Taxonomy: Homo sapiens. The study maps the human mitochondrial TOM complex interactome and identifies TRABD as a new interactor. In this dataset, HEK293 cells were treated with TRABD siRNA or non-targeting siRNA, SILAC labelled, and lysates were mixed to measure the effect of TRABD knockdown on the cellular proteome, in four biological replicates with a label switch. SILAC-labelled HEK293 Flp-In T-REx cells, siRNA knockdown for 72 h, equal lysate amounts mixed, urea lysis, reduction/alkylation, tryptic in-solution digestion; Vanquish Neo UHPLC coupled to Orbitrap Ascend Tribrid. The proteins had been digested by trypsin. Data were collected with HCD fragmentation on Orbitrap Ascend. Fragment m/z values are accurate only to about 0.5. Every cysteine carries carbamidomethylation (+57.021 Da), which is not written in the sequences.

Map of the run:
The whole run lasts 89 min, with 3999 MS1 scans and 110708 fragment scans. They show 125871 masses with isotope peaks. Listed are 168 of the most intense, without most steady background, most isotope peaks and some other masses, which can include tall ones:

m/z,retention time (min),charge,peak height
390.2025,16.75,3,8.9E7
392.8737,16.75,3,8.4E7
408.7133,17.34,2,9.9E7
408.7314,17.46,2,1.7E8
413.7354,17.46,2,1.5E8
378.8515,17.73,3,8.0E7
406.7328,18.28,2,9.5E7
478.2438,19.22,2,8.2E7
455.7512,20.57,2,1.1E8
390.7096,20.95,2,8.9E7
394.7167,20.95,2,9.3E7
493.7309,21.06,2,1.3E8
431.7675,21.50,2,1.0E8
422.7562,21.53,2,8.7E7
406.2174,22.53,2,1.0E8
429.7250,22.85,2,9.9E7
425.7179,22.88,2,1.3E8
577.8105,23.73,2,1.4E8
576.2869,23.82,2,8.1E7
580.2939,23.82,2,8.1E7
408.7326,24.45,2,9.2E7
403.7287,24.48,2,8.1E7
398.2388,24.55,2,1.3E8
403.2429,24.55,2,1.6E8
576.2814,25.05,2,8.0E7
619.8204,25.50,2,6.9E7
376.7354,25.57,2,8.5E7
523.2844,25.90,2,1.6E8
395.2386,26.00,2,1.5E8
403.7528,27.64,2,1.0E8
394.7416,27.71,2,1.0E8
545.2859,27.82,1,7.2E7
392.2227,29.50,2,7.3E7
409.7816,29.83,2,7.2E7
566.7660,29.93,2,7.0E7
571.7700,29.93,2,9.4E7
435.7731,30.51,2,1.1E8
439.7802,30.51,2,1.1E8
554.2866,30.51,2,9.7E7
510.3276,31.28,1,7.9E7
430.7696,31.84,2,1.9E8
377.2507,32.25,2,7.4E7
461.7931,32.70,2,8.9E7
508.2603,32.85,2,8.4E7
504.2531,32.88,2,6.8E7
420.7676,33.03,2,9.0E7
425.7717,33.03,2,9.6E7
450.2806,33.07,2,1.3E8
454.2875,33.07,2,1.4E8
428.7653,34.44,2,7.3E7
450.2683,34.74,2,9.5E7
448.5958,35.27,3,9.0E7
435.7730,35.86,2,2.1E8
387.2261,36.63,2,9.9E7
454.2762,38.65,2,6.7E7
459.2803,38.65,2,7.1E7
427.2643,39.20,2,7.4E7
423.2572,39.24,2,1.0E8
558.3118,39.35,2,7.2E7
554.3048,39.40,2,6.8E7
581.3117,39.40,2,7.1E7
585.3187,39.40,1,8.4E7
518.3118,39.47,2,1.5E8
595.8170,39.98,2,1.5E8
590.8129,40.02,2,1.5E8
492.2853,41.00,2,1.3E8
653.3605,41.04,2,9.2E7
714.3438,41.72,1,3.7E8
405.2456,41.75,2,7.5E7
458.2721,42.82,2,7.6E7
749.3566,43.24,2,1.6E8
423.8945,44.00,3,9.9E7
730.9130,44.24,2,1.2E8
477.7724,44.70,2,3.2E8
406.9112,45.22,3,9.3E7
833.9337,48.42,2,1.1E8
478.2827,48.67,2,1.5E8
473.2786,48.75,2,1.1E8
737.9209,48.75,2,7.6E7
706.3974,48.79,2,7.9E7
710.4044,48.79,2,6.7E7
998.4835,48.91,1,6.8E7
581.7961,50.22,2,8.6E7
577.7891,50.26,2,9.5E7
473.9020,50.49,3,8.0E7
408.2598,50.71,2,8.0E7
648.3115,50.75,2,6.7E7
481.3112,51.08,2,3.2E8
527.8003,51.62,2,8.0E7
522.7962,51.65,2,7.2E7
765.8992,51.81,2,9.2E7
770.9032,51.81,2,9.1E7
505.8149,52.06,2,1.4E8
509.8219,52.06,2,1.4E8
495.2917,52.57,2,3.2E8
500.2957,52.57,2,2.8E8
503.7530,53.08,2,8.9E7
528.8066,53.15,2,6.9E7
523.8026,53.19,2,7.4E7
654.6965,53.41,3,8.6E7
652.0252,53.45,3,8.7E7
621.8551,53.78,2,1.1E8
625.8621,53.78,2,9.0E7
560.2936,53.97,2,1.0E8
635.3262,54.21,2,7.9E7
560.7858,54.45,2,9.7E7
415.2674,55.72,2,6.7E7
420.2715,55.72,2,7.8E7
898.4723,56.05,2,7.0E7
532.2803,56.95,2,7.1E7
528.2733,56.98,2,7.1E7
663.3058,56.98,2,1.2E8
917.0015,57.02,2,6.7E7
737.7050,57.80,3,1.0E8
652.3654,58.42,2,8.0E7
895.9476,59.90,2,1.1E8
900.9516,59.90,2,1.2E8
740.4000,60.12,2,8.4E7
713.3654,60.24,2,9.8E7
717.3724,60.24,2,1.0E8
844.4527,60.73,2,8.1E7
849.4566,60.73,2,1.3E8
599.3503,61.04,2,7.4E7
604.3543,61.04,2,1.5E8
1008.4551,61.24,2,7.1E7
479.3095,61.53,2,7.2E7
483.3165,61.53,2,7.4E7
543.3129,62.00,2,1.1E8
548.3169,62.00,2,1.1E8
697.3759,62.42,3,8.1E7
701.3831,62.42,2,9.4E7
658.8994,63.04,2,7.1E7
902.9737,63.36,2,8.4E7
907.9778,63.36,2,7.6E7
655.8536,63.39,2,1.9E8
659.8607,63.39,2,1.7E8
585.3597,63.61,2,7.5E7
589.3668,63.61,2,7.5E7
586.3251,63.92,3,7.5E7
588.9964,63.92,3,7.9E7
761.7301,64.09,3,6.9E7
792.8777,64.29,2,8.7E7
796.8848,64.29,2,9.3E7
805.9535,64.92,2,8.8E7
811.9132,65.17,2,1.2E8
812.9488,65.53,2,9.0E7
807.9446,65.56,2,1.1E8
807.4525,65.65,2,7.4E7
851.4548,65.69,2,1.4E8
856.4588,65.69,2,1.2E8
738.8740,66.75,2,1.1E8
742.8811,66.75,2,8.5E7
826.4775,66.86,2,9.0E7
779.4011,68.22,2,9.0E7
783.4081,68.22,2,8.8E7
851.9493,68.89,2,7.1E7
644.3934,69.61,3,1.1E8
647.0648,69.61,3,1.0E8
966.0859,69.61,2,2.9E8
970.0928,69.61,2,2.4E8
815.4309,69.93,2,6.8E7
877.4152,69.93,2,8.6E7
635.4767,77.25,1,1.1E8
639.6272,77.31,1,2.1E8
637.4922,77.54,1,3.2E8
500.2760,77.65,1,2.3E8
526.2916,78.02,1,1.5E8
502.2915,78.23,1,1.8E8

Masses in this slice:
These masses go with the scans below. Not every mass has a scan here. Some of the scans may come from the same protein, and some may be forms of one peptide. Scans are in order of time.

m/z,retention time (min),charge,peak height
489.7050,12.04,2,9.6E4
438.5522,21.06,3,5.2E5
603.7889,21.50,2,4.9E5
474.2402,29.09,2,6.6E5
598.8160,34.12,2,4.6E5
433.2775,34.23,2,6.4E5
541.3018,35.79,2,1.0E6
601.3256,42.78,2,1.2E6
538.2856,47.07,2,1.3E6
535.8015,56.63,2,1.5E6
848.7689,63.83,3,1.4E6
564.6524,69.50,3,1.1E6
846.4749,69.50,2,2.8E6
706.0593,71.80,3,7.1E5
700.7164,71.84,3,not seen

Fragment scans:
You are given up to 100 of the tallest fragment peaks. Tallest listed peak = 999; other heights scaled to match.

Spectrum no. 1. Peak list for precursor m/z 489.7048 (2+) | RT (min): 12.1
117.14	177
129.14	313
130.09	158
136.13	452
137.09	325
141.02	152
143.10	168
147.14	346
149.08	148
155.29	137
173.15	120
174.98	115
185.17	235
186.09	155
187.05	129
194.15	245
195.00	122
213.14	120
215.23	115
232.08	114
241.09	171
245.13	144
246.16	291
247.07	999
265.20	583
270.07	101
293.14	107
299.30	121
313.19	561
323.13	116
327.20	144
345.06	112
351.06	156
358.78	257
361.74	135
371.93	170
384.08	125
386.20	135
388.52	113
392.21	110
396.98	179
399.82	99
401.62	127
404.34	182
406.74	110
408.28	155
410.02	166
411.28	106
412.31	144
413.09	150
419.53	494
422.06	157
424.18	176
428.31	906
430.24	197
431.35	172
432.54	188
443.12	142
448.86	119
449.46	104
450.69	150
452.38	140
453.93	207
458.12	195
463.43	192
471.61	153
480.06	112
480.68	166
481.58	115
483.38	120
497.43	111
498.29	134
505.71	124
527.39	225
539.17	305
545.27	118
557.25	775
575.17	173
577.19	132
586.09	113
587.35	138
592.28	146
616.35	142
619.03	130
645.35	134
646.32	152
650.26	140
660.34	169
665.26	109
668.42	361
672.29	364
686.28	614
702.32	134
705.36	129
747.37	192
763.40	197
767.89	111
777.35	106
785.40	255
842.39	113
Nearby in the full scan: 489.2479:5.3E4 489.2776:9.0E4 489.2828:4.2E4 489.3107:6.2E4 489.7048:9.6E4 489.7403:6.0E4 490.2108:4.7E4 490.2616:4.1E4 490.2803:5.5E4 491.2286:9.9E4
Rank 1: EYEEDGAR[Label:13C(6)15N(4)] (secure)
Explained peaks: 136.13 immonium Y; 185.17 y1; 265.20 a2; 293.14 b2; 313.19 y3; 422.06 b3; 428.31 y4; 480.68 p-H2O^2; 557.25 y5; 686.28 y6

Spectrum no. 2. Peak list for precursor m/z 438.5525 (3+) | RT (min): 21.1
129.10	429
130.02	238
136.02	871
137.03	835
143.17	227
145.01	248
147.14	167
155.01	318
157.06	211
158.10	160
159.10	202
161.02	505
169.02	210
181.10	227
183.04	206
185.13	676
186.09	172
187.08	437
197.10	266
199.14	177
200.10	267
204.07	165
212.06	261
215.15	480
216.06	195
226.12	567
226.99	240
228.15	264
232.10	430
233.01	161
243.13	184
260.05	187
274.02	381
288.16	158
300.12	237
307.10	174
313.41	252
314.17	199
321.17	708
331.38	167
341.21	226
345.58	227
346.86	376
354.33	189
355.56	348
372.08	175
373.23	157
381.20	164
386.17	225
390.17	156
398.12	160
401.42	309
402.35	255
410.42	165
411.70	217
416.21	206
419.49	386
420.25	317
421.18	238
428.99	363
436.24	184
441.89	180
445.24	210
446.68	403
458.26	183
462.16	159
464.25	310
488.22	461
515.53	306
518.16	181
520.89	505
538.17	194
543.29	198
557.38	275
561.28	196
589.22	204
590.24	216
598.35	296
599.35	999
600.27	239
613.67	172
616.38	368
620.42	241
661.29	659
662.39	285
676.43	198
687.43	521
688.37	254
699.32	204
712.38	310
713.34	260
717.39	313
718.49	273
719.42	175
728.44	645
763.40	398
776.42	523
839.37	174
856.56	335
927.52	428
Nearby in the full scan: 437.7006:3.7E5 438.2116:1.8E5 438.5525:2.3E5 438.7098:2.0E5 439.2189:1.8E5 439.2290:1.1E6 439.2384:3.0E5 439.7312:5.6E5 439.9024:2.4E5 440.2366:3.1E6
Rank 1: SGELAQEYDK[Label:13C(6)15N(2)]R[Label:13C(6)15N(4)] (secure)
Explained peaks: 136.02 immonium Y; 145.01 b2; 185.13 y1; 321.17 y2; 428.99 y6^2; 436.24 y3; 458.26 b5; 464.25 y7^2; 520.89 y8^2; 599.35 y4; 600.27 y4 13C; 728.44 y5; 856.56 y6; 927.52 y7

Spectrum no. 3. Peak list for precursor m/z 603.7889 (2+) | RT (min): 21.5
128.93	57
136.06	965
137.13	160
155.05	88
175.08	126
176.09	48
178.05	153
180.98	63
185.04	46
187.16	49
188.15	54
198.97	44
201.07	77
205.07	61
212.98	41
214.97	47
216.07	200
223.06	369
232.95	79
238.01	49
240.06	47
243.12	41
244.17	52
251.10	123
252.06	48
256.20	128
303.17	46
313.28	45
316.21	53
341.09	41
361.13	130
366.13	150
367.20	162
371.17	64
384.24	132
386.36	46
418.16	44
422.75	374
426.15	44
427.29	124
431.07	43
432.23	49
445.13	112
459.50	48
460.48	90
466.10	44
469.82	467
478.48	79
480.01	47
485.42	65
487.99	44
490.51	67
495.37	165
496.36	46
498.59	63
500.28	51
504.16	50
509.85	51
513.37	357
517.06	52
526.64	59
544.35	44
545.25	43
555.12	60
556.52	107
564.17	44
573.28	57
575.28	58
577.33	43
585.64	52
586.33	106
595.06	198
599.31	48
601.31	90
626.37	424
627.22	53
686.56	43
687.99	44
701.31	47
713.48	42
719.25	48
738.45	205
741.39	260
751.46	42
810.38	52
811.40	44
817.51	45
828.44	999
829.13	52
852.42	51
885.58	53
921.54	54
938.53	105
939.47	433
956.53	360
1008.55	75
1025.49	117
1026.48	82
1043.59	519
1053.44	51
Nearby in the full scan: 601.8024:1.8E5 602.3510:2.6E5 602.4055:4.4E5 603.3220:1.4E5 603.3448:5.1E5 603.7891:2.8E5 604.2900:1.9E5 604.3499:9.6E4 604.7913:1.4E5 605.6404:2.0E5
Rank 1: YSQSDLEQTK[Label:13C(6)15N(2)] (secure)
Explained peaks: 155.05 y1; 223.06 a2; 251.10 b2; 256.20 y2; 361.13 b3-H2O; 367.20 y3-NH3; 384.24 y3; 495.37 y4-H2O; 513.37 y4; 564.17 b5-NH3; 595.06 p-H2O^2; 626.37 y5; 627.22 y5 13C; 741.39 y6; 810.38 y7-H2O; 828.44 y7; 938.53 y8-H2O; 939.47 y8-NH3; 956.53 y8; 1025.49 y9-H2O; 1043.59 y9

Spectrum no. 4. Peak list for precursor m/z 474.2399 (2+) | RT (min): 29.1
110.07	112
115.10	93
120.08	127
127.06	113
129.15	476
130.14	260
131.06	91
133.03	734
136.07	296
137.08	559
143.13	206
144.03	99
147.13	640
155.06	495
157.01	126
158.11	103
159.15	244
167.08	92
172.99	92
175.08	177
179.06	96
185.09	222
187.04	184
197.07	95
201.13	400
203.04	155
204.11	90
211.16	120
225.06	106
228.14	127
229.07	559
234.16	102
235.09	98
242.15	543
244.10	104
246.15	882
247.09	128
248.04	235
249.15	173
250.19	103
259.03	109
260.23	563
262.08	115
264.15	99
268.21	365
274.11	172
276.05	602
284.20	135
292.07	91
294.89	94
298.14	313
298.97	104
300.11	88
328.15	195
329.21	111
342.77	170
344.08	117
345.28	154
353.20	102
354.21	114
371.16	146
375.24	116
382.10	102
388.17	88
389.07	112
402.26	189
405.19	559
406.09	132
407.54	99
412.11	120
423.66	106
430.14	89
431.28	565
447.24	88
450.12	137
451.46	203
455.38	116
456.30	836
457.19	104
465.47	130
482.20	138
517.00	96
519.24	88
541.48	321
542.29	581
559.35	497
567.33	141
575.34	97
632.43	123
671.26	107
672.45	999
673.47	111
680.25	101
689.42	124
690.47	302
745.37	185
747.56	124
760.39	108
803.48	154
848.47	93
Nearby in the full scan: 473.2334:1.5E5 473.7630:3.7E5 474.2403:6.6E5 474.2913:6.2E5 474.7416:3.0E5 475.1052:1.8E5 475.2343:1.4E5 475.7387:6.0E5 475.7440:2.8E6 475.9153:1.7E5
Rank 1: DCIQYIK[Label:13C(6)15N(2)] (secure)
Explained peaks: 136.07 immonium Y; 137.08 y1-H2O; 155.06 y1; 248.04 a2; 268.21 y2; 276.05 b2; 371.16 b3-H2O; 389.07 b3; 431.28 y3; 465.47 p-H2O^2; 559.35 y4; 672.45 y5; 673.47 y5 13C; 680.25 b5

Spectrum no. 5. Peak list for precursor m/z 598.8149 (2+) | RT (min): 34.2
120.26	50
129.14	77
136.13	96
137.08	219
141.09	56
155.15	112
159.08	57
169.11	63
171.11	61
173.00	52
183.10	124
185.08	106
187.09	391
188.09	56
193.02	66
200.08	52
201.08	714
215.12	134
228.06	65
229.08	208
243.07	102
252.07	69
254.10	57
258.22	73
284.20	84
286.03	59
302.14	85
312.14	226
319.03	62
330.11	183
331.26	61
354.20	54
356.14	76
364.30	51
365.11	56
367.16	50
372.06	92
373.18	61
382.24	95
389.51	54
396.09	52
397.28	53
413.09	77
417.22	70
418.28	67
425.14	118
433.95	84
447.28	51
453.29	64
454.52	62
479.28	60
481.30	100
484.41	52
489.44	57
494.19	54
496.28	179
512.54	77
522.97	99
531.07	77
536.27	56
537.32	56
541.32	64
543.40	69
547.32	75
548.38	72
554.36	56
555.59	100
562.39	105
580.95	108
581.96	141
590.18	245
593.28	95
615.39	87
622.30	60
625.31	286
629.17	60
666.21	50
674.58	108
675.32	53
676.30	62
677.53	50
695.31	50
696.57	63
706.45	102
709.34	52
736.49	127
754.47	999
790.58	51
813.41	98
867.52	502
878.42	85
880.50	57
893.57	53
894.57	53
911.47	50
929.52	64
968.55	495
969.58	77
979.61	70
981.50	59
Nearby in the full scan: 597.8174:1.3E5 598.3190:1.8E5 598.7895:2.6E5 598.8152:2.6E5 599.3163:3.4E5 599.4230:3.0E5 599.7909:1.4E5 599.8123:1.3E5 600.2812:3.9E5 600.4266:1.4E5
Rank 1: DLTLEENQVK[Label:13C(6)15N(2)] (secure)
Explained peaks: 137.08 y1-H2O; 155.15 y1; 201.08 a2; 229.08 b2; 302.14 a3; 312.14 b3-H2O; 330.11 b3; 382.24 y3; 479.28 y4-NH3; 496.28 y4; 554.36 b5-H2O; 625.31 y5; 754.47 y6; 867.52 y7; 968.55 y8; 969.58 y8 13C

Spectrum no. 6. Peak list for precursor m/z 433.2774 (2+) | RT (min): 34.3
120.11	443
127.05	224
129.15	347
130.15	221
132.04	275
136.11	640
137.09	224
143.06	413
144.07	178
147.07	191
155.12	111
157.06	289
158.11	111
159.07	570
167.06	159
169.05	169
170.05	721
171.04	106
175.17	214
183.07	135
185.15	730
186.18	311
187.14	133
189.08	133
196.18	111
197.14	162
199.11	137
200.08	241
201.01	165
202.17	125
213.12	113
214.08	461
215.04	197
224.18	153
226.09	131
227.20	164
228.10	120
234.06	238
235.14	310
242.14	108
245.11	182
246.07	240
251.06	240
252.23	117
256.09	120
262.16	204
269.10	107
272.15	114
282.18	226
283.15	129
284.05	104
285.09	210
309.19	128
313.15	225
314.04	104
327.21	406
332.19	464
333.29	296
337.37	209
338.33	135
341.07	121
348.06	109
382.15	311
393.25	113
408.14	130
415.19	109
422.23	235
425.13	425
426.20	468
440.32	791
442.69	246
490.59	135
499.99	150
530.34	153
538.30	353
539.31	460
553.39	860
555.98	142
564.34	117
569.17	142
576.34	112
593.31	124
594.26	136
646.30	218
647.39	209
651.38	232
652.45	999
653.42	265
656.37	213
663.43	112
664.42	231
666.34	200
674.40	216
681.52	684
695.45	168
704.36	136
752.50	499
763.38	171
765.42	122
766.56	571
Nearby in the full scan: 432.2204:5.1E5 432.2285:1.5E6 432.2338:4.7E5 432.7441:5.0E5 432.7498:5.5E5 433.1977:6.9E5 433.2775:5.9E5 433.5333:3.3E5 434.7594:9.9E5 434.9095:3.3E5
Rank 1: LAQILAAR[Label:13C(6)15N(4)] (secure)
Explained peaks: 157.06 a2; 167.06 b2-H2O or y1-H2O; 185.15 y1 or b2; 256.09 y2; 309.19 y3-H2O; 313.15 b3; 327.21 y3; 426.20 b4; 440.32 y4; 539.31 b5; 553.39 y5; 664.42 b7-NH3 or y6-NH3; 681.52 y6; 752.50 y7

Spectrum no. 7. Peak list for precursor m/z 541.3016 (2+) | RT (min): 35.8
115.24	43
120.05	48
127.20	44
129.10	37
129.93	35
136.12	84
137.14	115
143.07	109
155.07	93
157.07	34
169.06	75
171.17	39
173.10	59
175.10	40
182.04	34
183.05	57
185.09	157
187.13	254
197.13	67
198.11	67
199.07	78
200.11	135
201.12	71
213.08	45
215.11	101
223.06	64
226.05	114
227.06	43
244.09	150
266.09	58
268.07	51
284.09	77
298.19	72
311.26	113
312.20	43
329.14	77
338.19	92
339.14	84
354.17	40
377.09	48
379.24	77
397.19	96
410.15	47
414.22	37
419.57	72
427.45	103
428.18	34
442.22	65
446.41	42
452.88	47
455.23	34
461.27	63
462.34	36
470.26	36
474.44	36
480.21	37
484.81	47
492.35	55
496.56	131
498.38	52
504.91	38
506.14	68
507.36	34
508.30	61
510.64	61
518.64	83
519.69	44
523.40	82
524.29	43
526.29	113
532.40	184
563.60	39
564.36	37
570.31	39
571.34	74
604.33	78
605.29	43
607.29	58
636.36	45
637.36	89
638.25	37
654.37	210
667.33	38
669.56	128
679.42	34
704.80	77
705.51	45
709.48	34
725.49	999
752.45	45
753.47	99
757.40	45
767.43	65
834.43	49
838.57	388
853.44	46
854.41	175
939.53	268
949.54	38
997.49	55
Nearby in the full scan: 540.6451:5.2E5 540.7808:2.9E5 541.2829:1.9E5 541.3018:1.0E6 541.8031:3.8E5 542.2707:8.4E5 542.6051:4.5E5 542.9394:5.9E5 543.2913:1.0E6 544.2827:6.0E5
Rank 1: AATLAQELEK[Label:13C(6)15N(2)] (secure)
Explained peaks: 137.14 y1-H2O; 143.07 b2; 155.07 y1; 226.05 b3-H2O; 244.09 b3; 284.09 y2; 379.24 y3-H2O; 397.19 y3; 428.18 b5; 508.30 y4-H2O; 526.29 y4; 532.40 p-H2O^2; 636.36 y5-H2O; 637.36 y5-NH3; 638.25 y5-NH3 13C; 654.37 y5; 667.33 b7-H2O; 725.49 y6; 838.57 y7; 939.53 y8

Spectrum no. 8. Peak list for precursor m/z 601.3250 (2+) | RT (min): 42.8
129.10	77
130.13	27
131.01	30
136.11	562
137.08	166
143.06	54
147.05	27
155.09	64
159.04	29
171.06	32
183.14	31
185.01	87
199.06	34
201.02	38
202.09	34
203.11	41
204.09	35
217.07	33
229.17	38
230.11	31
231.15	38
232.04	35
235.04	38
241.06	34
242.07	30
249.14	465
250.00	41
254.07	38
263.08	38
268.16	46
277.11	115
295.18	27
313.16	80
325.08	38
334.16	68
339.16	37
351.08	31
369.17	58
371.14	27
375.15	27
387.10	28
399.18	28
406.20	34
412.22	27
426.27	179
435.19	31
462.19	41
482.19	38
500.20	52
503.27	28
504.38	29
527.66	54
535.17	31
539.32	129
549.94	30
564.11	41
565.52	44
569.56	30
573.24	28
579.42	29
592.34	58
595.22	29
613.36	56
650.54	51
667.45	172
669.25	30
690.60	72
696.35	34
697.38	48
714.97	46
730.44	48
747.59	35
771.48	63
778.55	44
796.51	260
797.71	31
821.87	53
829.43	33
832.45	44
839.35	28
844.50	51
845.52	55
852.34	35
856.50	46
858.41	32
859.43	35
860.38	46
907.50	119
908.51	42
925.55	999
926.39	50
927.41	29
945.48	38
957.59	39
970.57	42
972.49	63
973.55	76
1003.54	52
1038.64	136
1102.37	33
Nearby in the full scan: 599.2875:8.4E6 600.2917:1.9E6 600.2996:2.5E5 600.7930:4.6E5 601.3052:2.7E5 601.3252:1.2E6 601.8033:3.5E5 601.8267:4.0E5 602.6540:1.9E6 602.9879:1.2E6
Rank 1: YIEEQLLQR[Label:13C(6)15N(4)] (secure)
Explained peaks: 185.01 y1; 249.14 a2; 277.11 b2; 295.18 y2-H2O; 313.16 y2; 406.20 b3; 426.27 y3; 535.17 b4; 539.32 y4; 667.45 y5; 796.51 y6; 797.71 y6 13C; 907.50 y7-H2O; 925.55 y7; 926.39 y7 13C; 1038.64 y8

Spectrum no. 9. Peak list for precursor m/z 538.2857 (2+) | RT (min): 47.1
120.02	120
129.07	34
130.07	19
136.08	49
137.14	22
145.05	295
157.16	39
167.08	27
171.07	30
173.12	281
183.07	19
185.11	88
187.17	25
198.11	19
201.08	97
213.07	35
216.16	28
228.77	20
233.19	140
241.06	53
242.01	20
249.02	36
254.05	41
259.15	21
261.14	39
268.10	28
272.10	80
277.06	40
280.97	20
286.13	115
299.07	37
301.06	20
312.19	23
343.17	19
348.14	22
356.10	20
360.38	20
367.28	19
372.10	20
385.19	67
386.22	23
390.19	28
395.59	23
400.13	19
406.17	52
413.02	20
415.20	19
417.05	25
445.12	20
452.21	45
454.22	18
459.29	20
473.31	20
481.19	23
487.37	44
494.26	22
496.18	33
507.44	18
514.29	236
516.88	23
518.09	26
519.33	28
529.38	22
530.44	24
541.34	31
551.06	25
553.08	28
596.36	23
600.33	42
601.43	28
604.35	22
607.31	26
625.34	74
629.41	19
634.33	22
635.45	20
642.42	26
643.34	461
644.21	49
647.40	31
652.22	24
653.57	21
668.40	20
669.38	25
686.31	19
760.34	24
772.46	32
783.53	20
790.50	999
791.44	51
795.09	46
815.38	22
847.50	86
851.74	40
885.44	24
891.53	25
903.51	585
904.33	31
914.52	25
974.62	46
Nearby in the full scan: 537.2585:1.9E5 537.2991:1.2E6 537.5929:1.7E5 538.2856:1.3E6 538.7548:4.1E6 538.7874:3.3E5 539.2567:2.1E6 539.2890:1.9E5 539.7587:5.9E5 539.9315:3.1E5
Rank 1: TALFEEISR[Label:13C(6)15N(4)] (secure)
Explained peaks: 120.02 immonium F; 145.05 a2; 167.08 y1-H2O; 173.12 b2; 185.11 y1; 268.10 b3-H2O; 272.10 y2; 286.13 b3; 385.19 y3; 386.22 y3 13C; 514.29 y4; 625.34 y5-H2O; 643.34 y5; 644.21 y5 13C; 772.46 y6-H2O; 790.50 y6; 791.44 y6 13C; 885.44 y7-H2O; 891.53 b8; 903.51 y7; 904.33 y7 13C; 974.62 y8

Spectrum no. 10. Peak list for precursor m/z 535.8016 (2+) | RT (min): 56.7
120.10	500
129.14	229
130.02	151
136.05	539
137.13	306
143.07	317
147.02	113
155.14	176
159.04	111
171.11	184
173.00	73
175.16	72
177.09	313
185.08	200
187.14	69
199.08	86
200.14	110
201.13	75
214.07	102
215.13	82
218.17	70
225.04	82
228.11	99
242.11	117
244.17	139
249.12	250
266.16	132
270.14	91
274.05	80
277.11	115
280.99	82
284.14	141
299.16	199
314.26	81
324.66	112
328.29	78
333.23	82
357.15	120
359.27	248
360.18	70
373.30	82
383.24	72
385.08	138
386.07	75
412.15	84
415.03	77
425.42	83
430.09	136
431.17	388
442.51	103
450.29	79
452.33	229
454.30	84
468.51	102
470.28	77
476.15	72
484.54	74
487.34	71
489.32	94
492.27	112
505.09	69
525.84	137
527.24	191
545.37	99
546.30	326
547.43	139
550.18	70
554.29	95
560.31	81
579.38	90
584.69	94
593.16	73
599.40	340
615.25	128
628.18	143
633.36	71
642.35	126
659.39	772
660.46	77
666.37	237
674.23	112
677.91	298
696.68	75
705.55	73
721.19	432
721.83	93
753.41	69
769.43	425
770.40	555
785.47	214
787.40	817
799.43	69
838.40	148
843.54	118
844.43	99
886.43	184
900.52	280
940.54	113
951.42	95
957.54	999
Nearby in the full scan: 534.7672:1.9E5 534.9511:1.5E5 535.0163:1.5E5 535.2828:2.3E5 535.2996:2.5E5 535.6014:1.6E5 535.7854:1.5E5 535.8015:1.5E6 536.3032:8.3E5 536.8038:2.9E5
Rank 1: LGIQLDFEK[Label:13C(6)15N(2)] (secure)
Explained peaks: 120.10 immonium F; 143.07 a2; 155.14 y1; 171.11 b2; 266.16 y2-H2O or b3-H2O; 284.14 y2 or b3; 431.17 y3; 470.28 y8-H2O^2; 546.30 y4; 547.43 y4 13C; 642.35 y5-NH3; 659.39 y5; 660.46 y5 13C; 769.43 b7-H2O; 770.40 b7-NH3 or y6-NH3; 787.40 y6; 900.52 y7; 940.54 y8-NH3; 957.54 y8

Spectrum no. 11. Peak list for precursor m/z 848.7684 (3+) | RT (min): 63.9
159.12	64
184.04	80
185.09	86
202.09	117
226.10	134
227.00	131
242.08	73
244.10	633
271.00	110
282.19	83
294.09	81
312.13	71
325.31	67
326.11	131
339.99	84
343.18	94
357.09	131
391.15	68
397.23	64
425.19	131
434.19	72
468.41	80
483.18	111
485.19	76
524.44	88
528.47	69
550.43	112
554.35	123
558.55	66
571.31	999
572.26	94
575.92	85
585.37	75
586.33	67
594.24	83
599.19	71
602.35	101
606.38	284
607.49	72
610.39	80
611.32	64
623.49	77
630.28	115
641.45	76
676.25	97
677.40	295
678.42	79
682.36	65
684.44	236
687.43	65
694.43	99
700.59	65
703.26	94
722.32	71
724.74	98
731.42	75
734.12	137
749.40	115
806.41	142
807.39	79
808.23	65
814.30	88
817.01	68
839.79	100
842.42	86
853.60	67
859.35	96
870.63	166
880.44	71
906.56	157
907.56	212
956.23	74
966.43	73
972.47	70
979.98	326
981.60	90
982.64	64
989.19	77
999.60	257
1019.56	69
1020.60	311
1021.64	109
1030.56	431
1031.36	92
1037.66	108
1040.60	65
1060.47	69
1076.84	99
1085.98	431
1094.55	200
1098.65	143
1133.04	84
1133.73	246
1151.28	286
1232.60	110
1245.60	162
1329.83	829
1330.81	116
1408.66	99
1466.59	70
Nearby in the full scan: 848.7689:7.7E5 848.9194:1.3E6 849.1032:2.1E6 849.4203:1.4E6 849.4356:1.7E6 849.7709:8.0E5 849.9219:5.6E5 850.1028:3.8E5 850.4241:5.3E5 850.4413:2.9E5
Rank 1: DQLQTFSEEHPVLLTEAPLNPR[Label:13C(6)15N(4)] (secure)
Explained peaks: 185.09 y1; 226.10 b2-H2O; 244.10 b2; 282.19 y2; 357.09 b3; 485.19 b4; 575.92 y15^3; 586.33 b5; 606.38 y5; 607.49 y5 13C; 677.40 y6; 678.42 y6 13C; 734.12 y13^2; 806.41 y7; 807.39 y7 13C; 906.56 y16^2; 907.56 y8; 979.98 y17^2; 1020.60 y9; 1021.64 y9 13C; 1030.56 y18^2; 1060.47 b9-H2O; 1094.55 y19^2; 1133.73 y10; 1151.28 y20^2; 1232.60 y11; 1329.83 y12; 1330.81 y12 13C

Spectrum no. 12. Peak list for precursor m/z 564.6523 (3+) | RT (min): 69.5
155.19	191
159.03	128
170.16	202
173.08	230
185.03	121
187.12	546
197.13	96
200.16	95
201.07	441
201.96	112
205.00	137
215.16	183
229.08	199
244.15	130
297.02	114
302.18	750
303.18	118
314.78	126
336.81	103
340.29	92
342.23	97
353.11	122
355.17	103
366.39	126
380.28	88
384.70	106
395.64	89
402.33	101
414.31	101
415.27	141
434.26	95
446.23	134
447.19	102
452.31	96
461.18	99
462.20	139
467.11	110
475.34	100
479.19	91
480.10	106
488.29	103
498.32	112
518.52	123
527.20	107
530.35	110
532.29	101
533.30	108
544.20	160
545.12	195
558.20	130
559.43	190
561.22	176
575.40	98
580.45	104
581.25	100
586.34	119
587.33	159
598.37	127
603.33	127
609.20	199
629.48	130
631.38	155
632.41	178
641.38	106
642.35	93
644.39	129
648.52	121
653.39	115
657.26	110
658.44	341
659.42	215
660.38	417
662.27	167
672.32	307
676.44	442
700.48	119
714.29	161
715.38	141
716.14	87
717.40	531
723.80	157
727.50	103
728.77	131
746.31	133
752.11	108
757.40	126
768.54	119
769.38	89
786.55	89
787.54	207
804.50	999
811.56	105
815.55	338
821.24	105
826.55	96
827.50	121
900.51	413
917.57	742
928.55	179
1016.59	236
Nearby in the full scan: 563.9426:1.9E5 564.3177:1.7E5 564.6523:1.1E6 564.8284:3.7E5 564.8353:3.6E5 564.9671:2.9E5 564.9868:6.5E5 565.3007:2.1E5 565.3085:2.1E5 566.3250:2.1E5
Rank 1: TLFSNIVLSGGSTLFK[Label:13C(6)15N(2)] (secure)
Explained peaks: 155.19 y1; 187.12 a2; 197.13 b2-H2O; 215.16 b2; 302.18 y2; 415.27 y3; 488.29 b9^2; 498.32 y4-H2O; 586.34 y5-NH3; 603.33 y5; 658.44 b6-H2O; 660.38 y6; 676.44 b6; 717.40 y7; 757.40 b7-H2O; 804.50 y8; 917.57 y9; 1016.59 y10

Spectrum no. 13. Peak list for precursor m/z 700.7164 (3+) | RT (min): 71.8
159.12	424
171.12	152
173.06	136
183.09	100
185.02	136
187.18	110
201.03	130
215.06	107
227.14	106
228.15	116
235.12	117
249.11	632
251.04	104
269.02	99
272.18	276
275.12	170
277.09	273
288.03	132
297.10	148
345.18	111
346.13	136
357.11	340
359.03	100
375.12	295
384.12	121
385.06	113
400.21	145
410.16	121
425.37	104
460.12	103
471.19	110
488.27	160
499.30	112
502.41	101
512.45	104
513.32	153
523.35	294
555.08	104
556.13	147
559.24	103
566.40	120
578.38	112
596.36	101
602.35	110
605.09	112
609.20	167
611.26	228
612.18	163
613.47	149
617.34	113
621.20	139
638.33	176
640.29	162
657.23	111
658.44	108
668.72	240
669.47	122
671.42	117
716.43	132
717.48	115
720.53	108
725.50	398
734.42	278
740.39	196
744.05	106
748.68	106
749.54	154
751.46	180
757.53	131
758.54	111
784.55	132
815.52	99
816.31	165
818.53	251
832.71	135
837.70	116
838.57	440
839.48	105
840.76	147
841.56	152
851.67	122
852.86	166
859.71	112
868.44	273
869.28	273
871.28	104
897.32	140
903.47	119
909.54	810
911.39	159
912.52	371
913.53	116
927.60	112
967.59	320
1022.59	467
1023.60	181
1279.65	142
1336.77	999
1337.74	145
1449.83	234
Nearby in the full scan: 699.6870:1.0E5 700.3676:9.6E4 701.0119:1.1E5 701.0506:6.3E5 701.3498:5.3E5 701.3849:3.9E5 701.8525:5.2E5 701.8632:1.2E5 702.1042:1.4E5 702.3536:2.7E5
Rank 1: LYSTWIGGSILASLDTFKK (secure)
Explained peaks: 159.12 immonium W; 249.11 a2; 275.12 y2; 277.09 b2; 523.35 y4; 596.36 b11^2; 638.33 y5; 640.29 y12^2; 725.50 y14^2; 734.42 y6-NH3; 751.46 y6; 818.53 y15^2; 838.57 y7; 839.48 y7 13C; 869.28 y16^2; 909.54 y8; 912.52 y17^2; 1022.59 y9; 1023.60 y9 13C; 1279.65 y12; 1336.77 y13; 1337.74 y13 13C; 1449.83 y14

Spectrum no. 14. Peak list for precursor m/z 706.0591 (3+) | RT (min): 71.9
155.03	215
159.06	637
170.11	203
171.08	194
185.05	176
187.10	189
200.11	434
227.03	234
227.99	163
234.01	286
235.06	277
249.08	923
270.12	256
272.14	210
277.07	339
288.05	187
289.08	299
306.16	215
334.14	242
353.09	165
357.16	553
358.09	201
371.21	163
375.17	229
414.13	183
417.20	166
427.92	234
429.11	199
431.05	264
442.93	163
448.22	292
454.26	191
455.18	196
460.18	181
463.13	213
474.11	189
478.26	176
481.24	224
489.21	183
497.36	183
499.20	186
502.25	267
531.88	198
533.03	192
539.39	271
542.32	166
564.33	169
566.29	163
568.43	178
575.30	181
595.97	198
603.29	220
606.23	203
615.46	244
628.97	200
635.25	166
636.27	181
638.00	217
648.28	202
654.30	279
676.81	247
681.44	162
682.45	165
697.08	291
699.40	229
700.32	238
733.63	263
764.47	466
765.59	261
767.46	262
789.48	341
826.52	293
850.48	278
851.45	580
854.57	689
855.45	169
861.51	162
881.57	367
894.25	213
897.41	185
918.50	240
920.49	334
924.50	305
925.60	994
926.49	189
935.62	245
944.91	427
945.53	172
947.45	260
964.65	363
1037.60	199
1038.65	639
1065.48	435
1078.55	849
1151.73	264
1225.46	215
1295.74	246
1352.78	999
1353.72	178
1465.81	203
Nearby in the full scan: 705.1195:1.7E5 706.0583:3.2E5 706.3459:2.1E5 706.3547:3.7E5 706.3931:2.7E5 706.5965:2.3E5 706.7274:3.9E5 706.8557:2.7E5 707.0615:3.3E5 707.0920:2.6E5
Against scan 13, the neutral mass is about 16.03 Da heavier. Shared peaks include scan 13's b2. Moved by the same mass: that scan's y4 to 539.39, y5 to 654.30, y6 to 767.46, y7 to 854.57, y8 to 925.60.
Rank 1: LYSTWIGGSILASLDTFK[Label:13C(6)15N(2)]K[Label:13C(6)15N(2)] (secure)
Explained peaks: 155.03 y1; 159.06 immonium W; 249.08 a2; 277.07 b2; 427.92 y7^2; 539.39 y4; 648.28 y12^2; 654.30 y5; 676.81 y13^2; 700.32 p-H2O^3; 733.63 y14^2; 764.47 b6; 765.59 b6 13C; 767.46 y6; 789.48 b15^2; 826.52 y15^2; 854.57 y7; 855.45 y7 13C; 920.49 y17^2; 925.60 y8; 926.49 y8 13C; 1038.65 y9; 1078.55 b10; 1151.73 y10; 1295.74 y12; 1352.78 y13; 1353.72 y13 13C; 1465.81 y14

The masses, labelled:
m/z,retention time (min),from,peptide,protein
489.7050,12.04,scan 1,EYEEDGAR[Label:13C(6)15N(4)],ACTR1A
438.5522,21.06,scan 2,SGELAQEYDK[Label:13C(6)15N(2)]R[Label:13C(6)15N(4)],SMC1A
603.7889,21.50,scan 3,YSQSDLEQTK[Label:13C(6)15N(2)],SMC1A
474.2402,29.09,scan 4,DCIQYIK[Label:13C(6)15N(2)],SMC1A
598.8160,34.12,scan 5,DLTLEENQVK[Label:13C(6)15N(2)],SMC1A
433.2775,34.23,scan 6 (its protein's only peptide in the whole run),LAQILAAR[Label:13C(6)15N(4)],OTUD6B (rests on one peptide)
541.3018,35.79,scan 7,AATLAQELEK[Label:13C(6)15N(2)],SMC1A
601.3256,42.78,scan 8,YIEEQLLQR[Label:13C(6)15N(4)],ARL2BP
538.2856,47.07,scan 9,TALFEEISR[Label:13C(6)15N(4)],SMC1A
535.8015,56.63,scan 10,LGIQLDFEK[Label:13C(6)15N(2)],SMC1A
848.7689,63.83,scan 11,DQLQTFSEEHPVLLTEAPLNPR[Label:13C(6)15N(4)],ACTR1A
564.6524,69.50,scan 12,TLFSNIVLSGGSTLFK[Label:13C(6)15N(2)],ACTR1A
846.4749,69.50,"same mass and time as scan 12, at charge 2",TLFSNIVLSGGSTLFK[Label:13C(6)15N(2)],ACTR1A
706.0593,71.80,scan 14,LYSTWIGGSILASLDTFK[Label:13C(6)15N(2)]K[Label:13C(6)15N(2)],ACTR1A (or a close relative)
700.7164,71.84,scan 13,LYSTWIGGSILASLDTFKK,ACTR1A (or a close relative)

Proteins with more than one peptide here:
- Scans 1, 11, 12, 13 and 14: 4 peptides of Alpha-centractin (ACTR1A, P61163). These scans cover residues 97-118, 293-308, 337-355 and 362-369 of its 376 residues. 1 of the peptides could also come from a close relative.
- Scans 2, 3, 4, 5, 7, 9 and 10: 7 peptides of Structural maintenance of chromosomes protein 1A (SMC1A, Q14683). These scans cover residues 152-171, 364-373, 386-395, 555-561, 714-723 and 817-825 of its 1233 residues.